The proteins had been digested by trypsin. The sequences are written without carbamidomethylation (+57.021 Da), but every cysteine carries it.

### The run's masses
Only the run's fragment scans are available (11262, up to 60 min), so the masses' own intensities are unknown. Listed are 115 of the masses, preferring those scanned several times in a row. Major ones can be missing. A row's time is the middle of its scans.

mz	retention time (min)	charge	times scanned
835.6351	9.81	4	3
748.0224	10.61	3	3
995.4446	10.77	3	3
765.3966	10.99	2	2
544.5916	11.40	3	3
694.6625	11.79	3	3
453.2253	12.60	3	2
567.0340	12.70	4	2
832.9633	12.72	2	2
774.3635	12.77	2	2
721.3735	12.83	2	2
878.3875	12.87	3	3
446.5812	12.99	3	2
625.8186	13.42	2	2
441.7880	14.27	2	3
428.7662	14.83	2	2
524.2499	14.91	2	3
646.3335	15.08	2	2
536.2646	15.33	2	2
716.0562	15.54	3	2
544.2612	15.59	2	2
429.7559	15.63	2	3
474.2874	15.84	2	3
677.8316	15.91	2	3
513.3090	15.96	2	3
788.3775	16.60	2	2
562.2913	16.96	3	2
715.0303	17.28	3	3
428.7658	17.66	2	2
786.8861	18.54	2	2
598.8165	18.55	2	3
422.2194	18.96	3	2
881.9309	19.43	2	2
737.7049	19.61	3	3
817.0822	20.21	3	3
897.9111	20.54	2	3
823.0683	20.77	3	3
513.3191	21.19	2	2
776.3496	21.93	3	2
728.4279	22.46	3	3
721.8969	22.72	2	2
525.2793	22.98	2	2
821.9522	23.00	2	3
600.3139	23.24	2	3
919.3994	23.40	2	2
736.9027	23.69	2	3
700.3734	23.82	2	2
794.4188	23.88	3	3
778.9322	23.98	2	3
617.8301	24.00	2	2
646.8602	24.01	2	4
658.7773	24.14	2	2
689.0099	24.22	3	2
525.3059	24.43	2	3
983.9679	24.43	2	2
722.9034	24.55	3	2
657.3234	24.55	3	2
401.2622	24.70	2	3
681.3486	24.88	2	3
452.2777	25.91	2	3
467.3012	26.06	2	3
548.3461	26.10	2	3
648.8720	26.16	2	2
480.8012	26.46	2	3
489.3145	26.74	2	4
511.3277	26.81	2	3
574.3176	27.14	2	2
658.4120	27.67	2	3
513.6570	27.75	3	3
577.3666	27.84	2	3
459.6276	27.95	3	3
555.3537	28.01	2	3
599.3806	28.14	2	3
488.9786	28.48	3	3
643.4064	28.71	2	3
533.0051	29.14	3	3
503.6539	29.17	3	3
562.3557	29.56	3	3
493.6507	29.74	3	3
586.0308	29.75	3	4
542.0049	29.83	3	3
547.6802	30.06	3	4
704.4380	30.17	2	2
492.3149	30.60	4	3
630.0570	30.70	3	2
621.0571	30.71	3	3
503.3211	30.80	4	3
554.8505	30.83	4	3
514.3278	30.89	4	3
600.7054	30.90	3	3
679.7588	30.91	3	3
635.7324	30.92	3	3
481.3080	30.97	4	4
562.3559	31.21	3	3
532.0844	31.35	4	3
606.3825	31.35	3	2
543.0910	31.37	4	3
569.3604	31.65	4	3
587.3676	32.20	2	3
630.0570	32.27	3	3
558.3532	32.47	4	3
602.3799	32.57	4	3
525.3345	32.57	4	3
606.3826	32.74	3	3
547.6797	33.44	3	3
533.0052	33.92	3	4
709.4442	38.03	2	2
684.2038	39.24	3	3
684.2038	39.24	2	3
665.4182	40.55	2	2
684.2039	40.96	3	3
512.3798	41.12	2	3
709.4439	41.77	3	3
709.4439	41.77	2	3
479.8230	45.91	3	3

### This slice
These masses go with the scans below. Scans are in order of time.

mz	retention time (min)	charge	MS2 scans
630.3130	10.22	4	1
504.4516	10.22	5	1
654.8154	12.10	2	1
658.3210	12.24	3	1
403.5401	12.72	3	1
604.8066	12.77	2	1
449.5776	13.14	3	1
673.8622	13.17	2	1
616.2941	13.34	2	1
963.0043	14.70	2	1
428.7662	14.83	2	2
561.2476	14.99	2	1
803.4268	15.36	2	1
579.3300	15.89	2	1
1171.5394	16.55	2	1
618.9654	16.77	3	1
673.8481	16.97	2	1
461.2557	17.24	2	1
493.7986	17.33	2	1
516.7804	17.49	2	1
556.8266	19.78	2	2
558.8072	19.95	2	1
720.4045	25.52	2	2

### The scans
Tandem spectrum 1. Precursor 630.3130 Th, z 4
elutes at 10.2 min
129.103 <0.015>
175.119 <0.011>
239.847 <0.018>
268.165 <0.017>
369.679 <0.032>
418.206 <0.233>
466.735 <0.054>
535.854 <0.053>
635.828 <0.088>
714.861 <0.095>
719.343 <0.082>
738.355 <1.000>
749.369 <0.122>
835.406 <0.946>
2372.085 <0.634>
Interpreted peaks:
y1	175.119
y6	738.355
y6^2	369.679
y7	835.406
y7^2	418.206
y8^2	466.735
b11^2	635.828
b13^2	714.861
b3-18	268.165
b14-18^2	749.369
Assignment: ATIKDEQRNDVASSAPPPEEAHR
Chance of being right: 0.90

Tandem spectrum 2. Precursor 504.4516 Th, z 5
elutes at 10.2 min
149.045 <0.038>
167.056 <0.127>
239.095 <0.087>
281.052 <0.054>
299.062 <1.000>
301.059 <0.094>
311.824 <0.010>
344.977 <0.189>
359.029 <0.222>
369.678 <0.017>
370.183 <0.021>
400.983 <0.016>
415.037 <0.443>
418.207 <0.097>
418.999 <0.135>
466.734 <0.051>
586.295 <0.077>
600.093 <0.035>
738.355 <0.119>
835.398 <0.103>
Same neutral mass as scan 1, at another charge and at about the same time. Shared peaks include that scan's y6, y6^2, y7, y7^2 and y8^2.
Interpreted peaks:
y6	738.355
y6^2	369.678
y7	835.398
y7^2	418.207
y8^2	466.734
b10^2	586.295
Assignment: ATIKDEQRNDVASSAPPPEEAHR
Chance of being right: 0.60

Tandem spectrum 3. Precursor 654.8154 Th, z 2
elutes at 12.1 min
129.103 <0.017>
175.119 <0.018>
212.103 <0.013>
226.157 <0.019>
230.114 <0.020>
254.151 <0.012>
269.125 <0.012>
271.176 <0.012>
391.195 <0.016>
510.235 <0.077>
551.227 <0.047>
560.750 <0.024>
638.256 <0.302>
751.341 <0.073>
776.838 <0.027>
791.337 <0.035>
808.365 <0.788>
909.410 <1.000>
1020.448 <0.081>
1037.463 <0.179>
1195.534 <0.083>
Interpreted peaks:
y1	175.119
y3	391.195
y4	551.227
y5	638.256
y6	751.341
y7	808.365
y8	909.410
y9	1037.463
y11	1195.534
y7-17	791.337
y9-17	1020.448
y9-18^2	510.235
y10-18^2	560.750
b3-18	254.151
internal-TQ-18	212.103
internal-TQ	230.114
Assignment: LGTQTGLSCSER
Chance of being right: 0.99

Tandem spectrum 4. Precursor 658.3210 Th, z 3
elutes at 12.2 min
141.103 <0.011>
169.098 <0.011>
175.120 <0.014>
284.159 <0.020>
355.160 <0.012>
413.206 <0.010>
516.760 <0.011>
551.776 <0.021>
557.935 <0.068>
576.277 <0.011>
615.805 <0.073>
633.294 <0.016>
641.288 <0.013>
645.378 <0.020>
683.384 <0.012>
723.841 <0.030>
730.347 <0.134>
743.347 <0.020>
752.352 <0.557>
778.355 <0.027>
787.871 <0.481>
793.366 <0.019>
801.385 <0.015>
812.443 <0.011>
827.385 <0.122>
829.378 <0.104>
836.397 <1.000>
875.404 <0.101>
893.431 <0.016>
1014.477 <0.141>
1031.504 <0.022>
Interpreted peaks:
y1	175.120
y6	645.378
y9	1031.504
y10^2	551.776
y12^2	615.805
y14^2	723.841
y15^2	752.352
y16^2	787.871
y17^2	836.397
y17^3	557.935
y9-17	1014.477
y17-18^2	827.385
b3-18	284.159
internal-PA-28	141.103
internal-PA	169.098
internal-PAGE	355.160
Assignment: STLPAGESGAAPCEGVGTRR
Chance of being right: 0.90

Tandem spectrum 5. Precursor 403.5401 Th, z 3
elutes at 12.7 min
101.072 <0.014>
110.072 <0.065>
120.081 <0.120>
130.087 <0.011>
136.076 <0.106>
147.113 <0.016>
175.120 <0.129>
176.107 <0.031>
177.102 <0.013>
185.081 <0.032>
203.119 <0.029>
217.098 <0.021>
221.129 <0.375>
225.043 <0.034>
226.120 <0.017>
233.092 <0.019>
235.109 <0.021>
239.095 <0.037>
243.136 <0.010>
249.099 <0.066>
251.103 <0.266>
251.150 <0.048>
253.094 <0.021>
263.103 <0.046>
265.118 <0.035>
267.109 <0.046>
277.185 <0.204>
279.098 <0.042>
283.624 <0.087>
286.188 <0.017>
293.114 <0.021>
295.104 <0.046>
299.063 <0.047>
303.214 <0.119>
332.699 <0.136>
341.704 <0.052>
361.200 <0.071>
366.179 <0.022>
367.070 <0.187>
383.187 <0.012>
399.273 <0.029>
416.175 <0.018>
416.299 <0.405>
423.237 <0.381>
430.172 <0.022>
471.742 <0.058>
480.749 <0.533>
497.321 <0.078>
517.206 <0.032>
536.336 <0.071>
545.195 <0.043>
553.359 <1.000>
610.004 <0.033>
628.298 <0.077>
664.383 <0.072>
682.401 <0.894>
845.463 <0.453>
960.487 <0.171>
Interpreted peaks:
y1	175.120
y2	303.214
y3	416.299
y4	553.359
y4^2	277.185
y5	682.401
y5^2	341.704
y6	845.463
y6^2	423.237
y7	960.487
y7^2	480.749
y2-17	286.188
y3-17	399.273
y4-17	536.336
y5-18^2	332.699
y7-18^2	471.742
a2	221.129
internal-FD-28	235.109
internal-EH-18	249.099
internal-DY-28	251.103
internal-HL	251.150
internal-FD	263.103
internal-YE-28	265.118
internal-EH	267.109
internal-DY	279.098
internal-YE	293.114
internal-YEH	430.172
Imm-H	110.072
Imm-F	120.081
Imm-Y	136.076
Assignment: TFDYEHLKR
Chance of being right: 0.99

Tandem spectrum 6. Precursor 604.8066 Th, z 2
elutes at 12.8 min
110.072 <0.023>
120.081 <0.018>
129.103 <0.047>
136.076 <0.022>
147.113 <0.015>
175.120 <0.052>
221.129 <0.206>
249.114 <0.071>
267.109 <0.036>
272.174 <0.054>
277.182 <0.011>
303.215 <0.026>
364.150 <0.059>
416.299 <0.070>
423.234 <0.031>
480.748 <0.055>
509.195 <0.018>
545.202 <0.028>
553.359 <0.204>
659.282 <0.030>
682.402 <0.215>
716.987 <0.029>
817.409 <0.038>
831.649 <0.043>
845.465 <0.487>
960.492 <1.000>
Same neutral mass as scan 5, in a different charge state and at about the same time. The peaks in common include that scan's y3, y4, y4^2, y5, y6, y6^2, y7 and y7^2.
Interpreted peaks:
y1	175.120
y2	303.215
y3	416.299
y4	553.359
y4^2	277.182
y5	682.402
y6	845.465
y6^2	423.234
y7	960.492
y7^2	480.748
b3	364.150
a2	221.129
internal-EH	267.109
internal-DYEH	545.202
Imm-H	110.072
Imm-F	120.081
Imm-Y	136.076
Assignment: TFDYEHLKR
Chance of being right: 0.99

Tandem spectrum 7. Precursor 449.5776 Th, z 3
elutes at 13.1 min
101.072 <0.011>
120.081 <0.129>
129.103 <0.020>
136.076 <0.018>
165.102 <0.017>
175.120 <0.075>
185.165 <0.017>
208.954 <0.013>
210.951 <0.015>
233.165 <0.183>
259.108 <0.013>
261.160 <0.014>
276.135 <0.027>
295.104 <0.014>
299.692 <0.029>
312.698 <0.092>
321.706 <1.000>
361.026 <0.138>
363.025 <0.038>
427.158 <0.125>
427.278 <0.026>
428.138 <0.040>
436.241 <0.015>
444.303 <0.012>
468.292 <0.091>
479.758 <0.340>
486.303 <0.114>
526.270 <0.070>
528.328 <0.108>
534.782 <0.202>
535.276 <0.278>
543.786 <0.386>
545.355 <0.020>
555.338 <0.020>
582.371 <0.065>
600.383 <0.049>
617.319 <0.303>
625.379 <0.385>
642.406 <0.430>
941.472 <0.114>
Interpreted peaks:
y1	175.120
y3	444.303
y4	545.355
y5	642.406
y5^2	321.706
y7^2	436.241
y8^2	479.758
y9^2	543.786
y10^2	617.319
b2	261.160
y3-17	427.278
y4-17	528.328
y5-17	625.379
y5-18^2	312.698
y8-17	941.472
y9-18^2	534.782
y9-17^2	535.276
a2	233.165
internal-FQ	276.135
internal-PTLR	468.292
Imm-Q	101.072
Imm-F	120.081
Assignment: LFQSNDPTLRR
Chance of being right: 0.99

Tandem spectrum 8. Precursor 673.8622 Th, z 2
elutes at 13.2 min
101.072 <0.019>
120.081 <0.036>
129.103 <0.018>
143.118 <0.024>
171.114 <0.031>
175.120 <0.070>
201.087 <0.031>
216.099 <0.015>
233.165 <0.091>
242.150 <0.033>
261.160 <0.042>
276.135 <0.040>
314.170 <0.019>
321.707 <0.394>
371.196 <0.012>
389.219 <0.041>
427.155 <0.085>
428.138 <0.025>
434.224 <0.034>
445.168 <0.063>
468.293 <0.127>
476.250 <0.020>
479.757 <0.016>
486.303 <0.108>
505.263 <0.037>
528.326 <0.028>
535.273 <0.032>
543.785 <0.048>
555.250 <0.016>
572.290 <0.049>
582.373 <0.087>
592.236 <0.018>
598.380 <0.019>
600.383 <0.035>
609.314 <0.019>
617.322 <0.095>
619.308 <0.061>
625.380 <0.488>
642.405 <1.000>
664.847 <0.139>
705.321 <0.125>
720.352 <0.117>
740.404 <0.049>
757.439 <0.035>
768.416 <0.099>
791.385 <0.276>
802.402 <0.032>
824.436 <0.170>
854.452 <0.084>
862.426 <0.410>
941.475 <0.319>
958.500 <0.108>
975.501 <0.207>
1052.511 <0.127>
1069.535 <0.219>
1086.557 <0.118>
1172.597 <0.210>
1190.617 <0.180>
Same neutral mass as scan 7, at another charge and at about the same time. Recurring here: scan 7's b2, y1, y5, y5^2, y8^2, y9^2 and y10^2.
Interpreted peaks:
y1	175.120
y5	642.405
y5^2	321.707
y6	757.439
y8	958.500
y8^2	479.757
y9	1086.557
y9^2	543.785
y10^2	617.322
b2	261.160
b3	389.219
b4	476.250
b6	705.321
b10	1172.597
y4-17	528.326
y5-17	625.380
y6-17	740.404
y7-17	854.452
y8-17	941.475
y9-17	1069.535
y9-17^2	535.273
b5-18	572.290
a2	233.165
precursor-18^2	664.847
internal-QS	216.099
internal-FQ	276.135
internal-QSND	445.168
internal-PTLR	468.293
Imm-Q	101.072
Imm-F	120.081
Assignment: LFQSNDPTLRR
Chance of being right: 0.99

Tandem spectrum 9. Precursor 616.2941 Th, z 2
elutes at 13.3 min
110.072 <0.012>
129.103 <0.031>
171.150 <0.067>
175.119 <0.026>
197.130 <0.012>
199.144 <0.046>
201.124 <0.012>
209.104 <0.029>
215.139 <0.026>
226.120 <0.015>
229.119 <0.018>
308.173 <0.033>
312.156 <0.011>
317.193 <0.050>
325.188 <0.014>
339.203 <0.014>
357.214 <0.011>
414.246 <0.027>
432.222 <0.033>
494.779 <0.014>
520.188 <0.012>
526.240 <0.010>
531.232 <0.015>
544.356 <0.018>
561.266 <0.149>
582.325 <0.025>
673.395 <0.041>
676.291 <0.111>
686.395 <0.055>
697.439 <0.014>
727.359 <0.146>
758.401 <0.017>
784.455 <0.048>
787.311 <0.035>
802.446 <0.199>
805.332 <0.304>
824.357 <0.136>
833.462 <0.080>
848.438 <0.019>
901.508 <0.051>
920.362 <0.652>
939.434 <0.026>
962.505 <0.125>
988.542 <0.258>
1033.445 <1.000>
Interpreted peaks:
y1	175.119
y3	317.193
y4	432.222
y5	561.266
y6	676.291
y7	805.332
y8	920.362
y9	1033.445
b2	199.144
a2	171.150
internal-LD-28	201.124
internal-LD	229.119
Assignment: VVLDEDEDAAR
Chance of being right: 0.99

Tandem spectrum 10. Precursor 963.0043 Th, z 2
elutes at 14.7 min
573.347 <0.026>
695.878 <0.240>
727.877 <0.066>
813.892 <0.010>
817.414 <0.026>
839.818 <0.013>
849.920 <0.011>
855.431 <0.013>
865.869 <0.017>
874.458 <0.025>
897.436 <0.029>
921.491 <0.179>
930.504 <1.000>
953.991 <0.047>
Interpreted peaks: none
Assignment: unidentified

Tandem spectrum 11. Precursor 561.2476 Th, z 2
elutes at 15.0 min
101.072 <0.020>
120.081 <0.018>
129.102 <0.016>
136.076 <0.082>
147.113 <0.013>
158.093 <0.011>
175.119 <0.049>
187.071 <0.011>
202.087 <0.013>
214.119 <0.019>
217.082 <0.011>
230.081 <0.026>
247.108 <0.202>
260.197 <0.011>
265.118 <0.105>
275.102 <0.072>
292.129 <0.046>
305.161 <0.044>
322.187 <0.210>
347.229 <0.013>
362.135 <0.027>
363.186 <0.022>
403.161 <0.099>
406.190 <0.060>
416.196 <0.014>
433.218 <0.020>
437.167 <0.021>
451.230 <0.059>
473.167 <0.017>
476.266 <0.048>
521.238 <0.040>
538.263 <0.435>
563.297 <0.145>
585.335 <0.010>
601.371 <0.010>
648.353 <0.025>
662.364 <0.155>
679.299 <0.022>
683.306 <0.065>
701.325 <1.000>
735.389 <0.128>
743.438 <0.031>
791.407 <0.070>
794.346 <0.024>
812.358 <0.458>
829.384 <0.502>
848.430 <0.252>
Interpreted peaks:
y1	175.119
y2	322.187
y3	451.230
y4	538.263
y5	701.325
y6	829.384
y1-17	158.093
y2-17	305.161
y3-18	433.218
y4-17	521.238
y6-17	812.358
y6-18^2	406.190
b2-18	275.102
b3-18	403.161
a2	265.118
internal-SE	217.082
internal-YQ	292.129
Imm-Q	101.072
Imm-F	120.081
Imm-Y	136.076
Assignment: EYQYSEFR
Chance of being right: 0.99
Apparently also in the isolation window: SGEGEVSGLMR (2+), giving y4 476.266, y5 563.297, y6 662.364, y7 791.407, y8 848.430

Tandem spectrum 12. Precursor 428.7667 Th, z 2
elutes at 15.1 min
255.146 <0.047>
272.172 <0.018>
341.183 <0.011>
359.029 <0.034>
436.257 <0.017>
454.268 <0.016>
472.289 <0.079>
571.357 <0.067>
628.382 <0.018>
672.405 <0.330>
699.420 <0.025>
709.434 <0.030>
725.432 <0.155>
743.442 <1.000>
Interpreted peaks:
y2	272.172
y4	472.289
y7	743.442
y2-17	255.146
y7-18	725.432
b5-18	454.268
Assignment: LSLASLPR
Chance of being right: 0.90

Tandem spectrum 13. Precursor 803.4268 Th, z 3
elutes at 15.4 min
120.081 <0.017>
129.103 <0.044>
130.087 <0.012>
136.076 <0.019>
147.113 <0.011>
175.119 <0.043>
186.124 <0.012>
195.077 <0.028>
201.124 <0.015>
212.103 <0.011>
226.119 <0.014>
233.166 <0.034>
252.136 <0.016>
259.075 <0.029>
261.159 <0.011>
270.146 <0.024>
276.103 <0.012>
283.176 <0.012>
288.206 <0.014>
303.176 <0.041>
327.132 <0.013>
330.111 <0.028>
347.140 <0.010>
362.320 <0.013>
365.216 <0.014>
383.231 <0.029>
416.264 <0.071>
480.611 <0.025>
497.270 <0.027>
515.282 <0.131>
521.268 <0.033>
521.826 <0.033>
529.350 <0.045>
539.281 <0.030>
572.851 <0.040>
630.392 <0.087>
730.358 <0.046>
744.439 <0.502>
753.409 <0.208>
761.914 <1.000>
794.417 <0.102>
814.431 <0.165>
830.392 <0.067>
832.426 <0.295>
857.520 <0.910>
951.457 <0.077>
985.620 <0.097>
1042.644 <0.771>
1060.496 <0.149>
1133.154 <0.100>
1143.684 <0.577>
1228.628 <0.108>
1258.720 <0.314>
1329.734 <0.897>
Interpreted peaks: none
Assignment: unidentified

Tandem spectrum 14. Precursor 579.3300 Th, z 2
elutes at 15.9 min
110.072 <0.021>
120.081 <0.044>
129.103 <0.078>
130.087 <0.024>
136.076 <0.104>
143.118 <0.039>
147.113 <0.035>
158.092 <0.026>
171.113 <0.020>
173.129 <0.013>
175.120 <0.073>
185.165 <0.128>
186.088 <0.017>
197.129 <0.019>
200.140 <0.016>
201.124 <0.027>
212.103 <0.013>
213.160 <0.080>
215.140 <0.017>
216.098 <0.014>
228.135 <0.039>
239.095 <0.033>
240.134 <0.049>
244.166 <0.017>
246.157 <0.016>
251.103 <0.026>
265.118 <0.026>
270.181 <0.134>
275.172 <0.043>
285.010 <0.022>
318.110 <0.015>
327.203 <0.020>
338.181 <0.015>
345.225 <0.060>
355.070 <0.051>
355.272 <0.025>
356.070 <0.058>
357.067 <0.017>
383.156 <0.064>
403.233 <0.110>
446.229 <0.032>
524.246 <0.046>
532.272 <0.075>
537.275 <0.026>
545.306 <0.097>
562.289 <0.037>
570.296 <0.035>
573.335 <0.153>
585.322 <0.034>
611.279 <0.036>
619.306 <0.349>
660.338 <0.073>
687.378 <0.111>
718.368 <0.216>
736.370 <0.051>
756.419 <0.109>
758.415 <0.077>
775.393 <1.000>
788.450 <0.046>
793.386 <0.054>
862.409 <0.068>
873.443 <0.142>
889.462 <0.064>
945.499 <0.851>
Interpreted peaks:
y1	147.113
y3	275.172
y5	403.233
y6	532.272
y7	619.306
y8	718.368
y9	775.393
y11	945.499
b2	213.160
b3	270.181
y1-18	129.103
y1-17	130.087
y2-18	200.140
y2-17	201.124
a2	185.165
internal-LG-28	143.118
internal-LG	171.113
internal-GIG	228.135
internal-GIGV	327.203
Assignment: VLGIGVSEGAGAK
Chance of being right: 0.99
Apparently also in the isolation window: QGVDADINGLR (2+), giving y1 175.120, b2 186.088, y3 345.225, y6 687.378, y7 758.415, y8 873.443

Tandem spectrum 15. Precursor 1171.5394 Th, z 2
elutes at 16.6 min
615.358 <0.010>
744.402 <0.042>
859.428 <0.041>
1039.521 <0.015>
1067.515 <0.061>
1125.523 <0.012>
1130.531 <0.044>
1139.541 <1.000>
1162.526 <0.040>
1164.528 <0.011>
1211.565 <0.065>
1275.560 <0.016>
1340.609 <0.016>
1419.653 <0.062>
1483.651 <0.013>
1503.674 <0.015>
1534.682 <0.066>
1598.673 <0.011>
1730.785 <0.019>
Interpreted peaks:
y6	615.358
y7	744.402
y8	859.428
y12	1275.560
b8	1067.515
b12	1483.651
b13	1598.673
y12-64	1211.565
y13-64	1340.609
y14-64	1503.674
b12-64	1419.653
b13-64	1534.682
a8	1039.521
precursor-64^2	1139.541
precursor-18^2	1162.526
Assignment: YRVENLYEGPM(+15.99)DDEAAQGIR
Chance of being right: 0.60

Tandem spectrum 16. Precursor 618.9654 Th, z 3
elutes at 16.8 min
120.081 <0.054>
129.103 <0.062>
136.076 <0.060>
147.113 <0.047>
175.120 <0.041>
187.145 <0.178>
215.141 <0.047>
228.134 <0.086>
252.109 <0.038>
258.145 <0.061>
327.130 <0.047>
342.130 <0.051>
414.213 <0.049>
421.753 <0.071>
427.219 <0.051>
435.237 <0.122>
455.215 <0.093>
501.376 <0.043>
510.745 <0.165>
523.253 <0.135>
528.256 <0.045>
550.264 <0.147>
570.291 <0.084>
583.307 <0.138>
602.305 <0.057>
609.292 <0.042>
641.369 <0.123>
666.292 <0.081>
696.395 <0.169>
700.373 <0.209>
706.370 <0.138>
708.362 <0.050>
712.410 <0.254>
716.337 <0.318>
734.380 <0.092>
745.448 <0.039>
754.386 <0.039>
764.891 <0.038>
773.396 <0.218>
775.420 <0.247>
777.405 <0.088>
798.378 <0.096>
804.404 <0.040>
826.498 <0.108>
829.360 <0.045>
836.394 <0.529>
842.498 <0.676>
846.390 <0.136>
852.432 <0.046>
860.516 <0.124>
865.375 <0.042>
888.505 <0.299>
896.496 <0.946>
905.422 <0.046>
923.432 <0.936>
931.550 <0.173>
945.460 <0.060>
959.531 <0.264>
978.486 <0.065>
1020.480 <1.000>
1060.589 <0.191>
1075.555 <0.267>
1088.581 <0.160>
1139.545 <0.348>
Interpreted peaks:
y1	147.113
y4	523.253
y6	798.378
y7	945.460
y9	1139.545
y9^2	570.291
b5	602.305
b6	716.337
y1-18	129.103
y2-17	258.145
y6-64	734.380
y9-64	1075.555
b14-17^2	846.390
Imm-F	120.081
Imm-Y	136.076
Assignment: STYIHNPPFFQTM(+15.99)QK
Chance of being right: 0.90

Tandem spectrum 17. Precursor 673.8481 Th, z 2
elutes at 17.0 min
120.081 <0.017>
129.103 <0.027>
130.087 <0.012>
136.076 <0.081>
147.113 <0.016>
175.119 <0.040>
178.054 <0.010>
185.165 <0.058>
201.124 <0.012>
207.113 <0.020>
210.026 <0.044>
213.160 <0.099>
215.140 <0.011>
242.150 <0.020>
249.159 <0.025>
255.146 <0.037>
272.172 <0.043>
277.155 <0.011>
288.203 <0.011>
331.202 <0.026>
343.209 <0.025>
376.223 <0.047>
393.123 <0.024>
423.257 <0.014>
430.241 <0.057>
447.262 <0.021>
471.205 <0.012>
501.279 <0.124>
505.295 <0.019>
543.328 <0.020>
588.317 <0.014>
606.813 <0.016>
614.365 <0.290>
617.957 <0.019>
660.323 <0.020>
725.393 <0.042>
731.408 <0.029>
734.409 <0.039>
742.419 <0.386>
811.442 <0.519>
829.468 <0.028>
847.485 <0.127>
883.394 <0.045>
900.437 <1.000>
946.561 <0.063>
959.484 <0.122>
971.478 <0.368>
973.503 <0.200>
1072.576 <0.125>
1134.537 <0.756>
Interpreted peaks: none
Assignment: no confident match

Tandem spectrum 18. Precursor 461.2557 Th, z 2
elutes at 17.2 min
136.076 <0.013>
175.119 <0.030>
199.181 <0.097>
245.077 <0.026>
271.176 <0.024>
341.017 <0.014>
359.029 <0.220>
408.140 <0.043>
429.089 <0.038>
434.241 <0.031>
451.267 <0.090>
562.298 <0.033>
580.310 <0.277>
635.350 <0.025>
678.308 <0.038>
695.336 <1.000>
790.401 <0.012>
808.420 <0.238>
Interpreted peaks:
y1	175.119
y3	451.267
y4	580.310
y5	695.336
y6	808.420
y2-17	271.176
y3-17	434.241
y4-18	562.298
y5-17	678.308
a2	199.181
internal-DE	245.077
internal-DEY	408.140
Imm-Y	136.076
Assignment: LIDEYLR
Chance of being right: 0.99

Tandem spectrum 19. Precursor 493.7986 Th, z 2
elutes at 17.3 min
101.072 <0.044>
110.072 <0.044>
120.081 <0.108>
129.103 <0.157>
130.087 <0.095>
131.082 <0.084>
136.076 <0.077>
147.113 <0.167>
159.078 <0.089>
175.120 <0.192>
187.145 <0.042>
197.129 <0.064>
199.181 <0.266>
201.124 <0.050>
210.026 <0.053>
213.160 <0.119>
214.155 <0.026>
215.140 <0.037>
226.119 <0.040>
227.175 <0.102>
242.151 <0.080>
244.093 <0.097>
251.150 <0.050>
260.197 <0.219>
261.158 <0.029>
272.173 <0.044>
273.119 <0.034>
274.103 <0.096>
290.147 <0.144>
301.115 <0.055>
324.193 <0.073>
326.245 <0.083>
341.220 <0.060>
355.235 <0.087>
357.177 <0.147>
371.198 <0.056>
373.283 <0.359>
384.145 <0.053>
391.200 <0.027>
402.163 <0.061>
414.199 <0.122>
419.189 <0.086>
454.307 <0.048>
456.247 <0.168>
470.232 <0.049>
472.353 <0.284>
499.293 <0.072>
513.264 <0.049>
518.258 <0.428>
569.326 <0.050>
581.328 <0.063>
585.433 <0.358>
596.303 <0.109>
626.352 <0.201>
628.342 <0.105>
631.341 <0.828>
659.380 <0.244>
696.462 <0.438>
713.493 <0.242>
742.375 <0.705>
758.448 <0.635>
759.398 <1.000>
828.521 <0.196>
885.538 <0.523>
Interpreted peaks:
y1	147.113
y2	260.197
y3	373.283
y4	472.353
y5	585.433
y6	713.493
y7	828.521
y8	885.538
b2	159.078
b3	274.103
b4	402.163
y1-18	129.103
y1-17	130.087
y6-17	696.462
b6-18	596.303
a2	131.082
internal-GDQ	301.115
internal-LVL	326.245
internal-QLV	341.220
internal-DQL	357.177
internal-GDQL	414.199
internal-QLVL	454.307
internal-DQLV	456.247
Imm-Q	101.072
Assignment: TGDQLVLIK
Chance of being right: 0.99

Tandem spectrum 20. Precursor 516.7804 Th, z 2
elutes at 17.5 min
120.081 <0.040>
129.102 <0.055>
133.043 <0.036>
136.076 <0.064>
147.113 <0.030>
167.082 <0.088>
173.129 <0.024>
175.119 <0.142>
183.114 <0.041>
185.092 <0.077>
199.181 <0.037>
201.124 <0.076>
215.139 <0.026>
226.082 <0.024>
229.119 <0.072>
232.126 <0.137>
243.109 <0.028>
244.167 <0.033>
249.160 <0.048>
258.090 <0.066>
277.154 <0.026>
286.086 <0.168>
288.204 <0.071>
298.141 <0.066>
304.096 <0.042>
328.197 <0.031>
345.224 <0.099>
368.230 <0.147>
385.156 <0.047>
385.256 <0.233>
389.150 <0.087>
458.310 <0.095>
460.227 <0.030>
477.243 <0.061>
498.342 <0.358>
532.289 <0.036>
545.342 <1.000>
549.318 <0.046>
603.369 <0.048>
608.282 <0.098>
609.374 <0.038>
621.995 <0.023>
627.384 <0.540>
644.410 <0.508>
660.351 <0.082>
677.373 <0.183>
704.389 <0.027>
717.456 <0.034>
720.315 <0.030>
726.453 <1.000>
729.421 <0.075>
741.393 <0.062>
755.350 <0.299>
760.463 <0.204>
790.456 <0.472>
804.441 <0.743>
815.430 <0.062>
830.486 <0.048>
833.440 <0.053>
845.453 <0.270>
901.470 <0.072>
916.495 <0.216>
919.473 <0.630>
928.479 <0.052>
Interpreted peaks:
y1	175.119
y3	345.224
y4	458.310
y5	545.342
y6	644.410
y7	804.441
y8	919.473
b2	229.119
b3	389.150
y3-17	328.197
y6-17	627.384
a2	201.124
internal-CVSL	460.227
Imm-C(cam)	133.043
Assignment: LDCVSLIGR
Chance of being right: 0.98

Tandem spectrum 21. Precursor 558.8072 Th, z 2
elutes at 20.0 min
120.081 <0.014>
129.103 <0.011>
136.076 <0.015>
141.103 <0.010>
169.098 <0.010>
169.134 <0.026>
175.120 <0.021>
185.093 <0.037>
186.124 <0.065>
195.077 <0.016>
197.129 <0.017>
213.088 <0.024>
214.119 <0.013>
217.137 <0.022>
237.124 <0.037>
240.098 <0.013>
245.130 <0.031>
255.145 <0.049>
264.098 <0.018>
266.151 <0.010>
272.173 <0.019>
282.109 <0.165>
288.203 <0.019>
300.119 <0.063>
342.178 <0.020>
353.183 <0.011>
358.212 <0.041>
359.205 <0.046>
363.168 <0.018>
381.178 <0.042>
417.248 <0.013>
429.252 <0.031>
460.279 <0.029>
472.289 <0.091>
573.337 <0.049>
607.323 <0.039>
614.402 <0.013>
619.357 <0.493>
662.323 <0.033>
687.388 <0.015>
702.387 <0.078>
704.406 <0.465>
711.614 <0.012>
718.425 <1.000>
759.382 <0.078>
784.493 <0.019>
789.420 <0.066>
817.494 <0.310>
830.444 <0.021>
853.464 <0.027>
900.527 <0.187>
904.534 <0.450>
Interpreted peaks:
y1	175.120
y2	272.173
y3	359.205
y4	472.289
y5	619.357
y6	718.425
y7	817.494
y8	904.534
b2	213.088
b3	300.119
y2-17	255.145
y3-17	342.178
b2-18	195.077
b3-18	282.109
b4-18	381.178
a2	185.093
Imm-F	120.081
Assignment: DPSVVFLSPR
Chance of being right: 0.99

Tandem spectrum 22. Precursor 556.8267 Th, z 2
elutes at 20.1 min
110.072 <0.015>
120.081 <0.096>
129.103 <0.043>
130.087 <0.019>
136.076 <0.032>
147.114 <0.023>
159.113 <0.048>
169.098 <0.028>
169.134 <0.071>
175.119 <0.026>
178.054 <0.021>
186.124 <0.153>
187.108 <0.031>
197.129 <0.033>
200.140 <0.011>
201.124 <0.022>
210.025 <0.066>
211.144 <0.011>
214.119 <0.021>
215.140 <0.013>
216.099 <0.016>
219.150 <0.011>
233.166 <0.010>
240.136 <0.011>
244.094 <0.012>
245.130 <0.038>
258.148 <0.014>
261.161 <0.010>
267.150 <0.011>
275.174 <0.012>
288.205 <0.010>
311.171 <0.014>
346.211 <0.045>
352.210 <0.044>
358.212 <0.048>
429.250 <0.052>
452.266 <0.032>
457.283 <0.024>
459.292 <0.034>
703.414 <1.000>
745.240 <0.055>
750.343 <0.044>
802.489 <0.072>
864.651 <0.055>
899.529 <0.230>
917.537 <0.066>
Interpreted peaks:
y1	147.114
y2	275.174
y3	346.211
y4	459.292
y6	703.414
y6^2	352.210
y7	802.489
y8	899.529
b2	214.119
b3	311.171
y1-18	129.103
y1-17	130.087
y2-17	258.148
a2	186.124
internal-VP-28	169.134
internal-VP	197.129
internal-FL-28	233.166
internal-PF	245.130
internal-FL	261.161
internal-PFL	358.212
internal-PFLA	429.250
internal-VPFL	457.283
Imm-F	120.081
Assignment: NVPVPFLAQK
Chance of being right: 0.99

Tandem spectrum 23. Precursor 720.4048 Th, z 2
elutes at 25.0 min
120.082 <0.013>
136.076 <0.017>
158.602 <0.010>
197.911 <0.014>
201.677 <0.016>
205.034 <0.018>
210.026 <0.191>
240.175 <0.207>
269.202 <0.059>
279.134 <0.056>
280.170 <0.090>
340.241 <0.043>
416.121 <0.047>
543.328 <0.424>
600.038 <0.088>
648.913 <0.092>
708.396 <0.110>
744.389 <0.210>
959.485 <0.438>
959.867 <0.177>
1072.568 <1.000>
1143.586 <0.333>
Interpreted peaks: none
Assignment: unassigned

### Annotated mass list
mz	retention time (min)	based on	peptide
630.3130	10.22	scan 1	ATIKDEQRNDVASSAPPPEEAHR
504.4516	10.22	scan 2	ATIKDEQRNDVASSAPPPEEAHR (uncertain)
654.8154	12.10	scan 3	LGTQTGLSCSER
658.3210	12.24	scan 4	STLPAGESGAAPCEGVGTRR
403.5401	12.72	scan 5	TFDYEHLKR
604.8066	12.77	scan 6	TFDYEHLKR
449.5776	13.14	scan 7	LFQSNDPTLRR
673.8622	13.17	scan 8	LFQSNDPTLRR
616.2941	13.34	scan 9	VVLDEDEDAAR
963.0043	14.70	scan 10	not assigned
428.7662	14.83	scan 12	LSLASLPR
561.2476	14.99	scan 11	EYQYSEFR
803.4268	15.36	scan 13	not assigned
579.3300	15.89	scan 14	VLGIGVSEGAGAK
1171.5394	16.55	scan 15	YRVENLYEGPM(+15.99)DDEAAQGIR (uncertain)
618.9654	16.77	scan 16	STYIHNPPFFQTM(+15.99)QK
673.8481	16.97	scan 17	not assigned
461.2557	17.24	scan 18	LIDEYLR
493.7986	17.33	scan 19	TGDQLVLIK
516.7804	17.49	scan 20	LDCVSLIGR
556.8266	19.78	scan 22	NVPVPFLAQK
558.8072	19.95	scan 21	DPSVVFLSPR
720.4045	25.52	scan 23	not assigned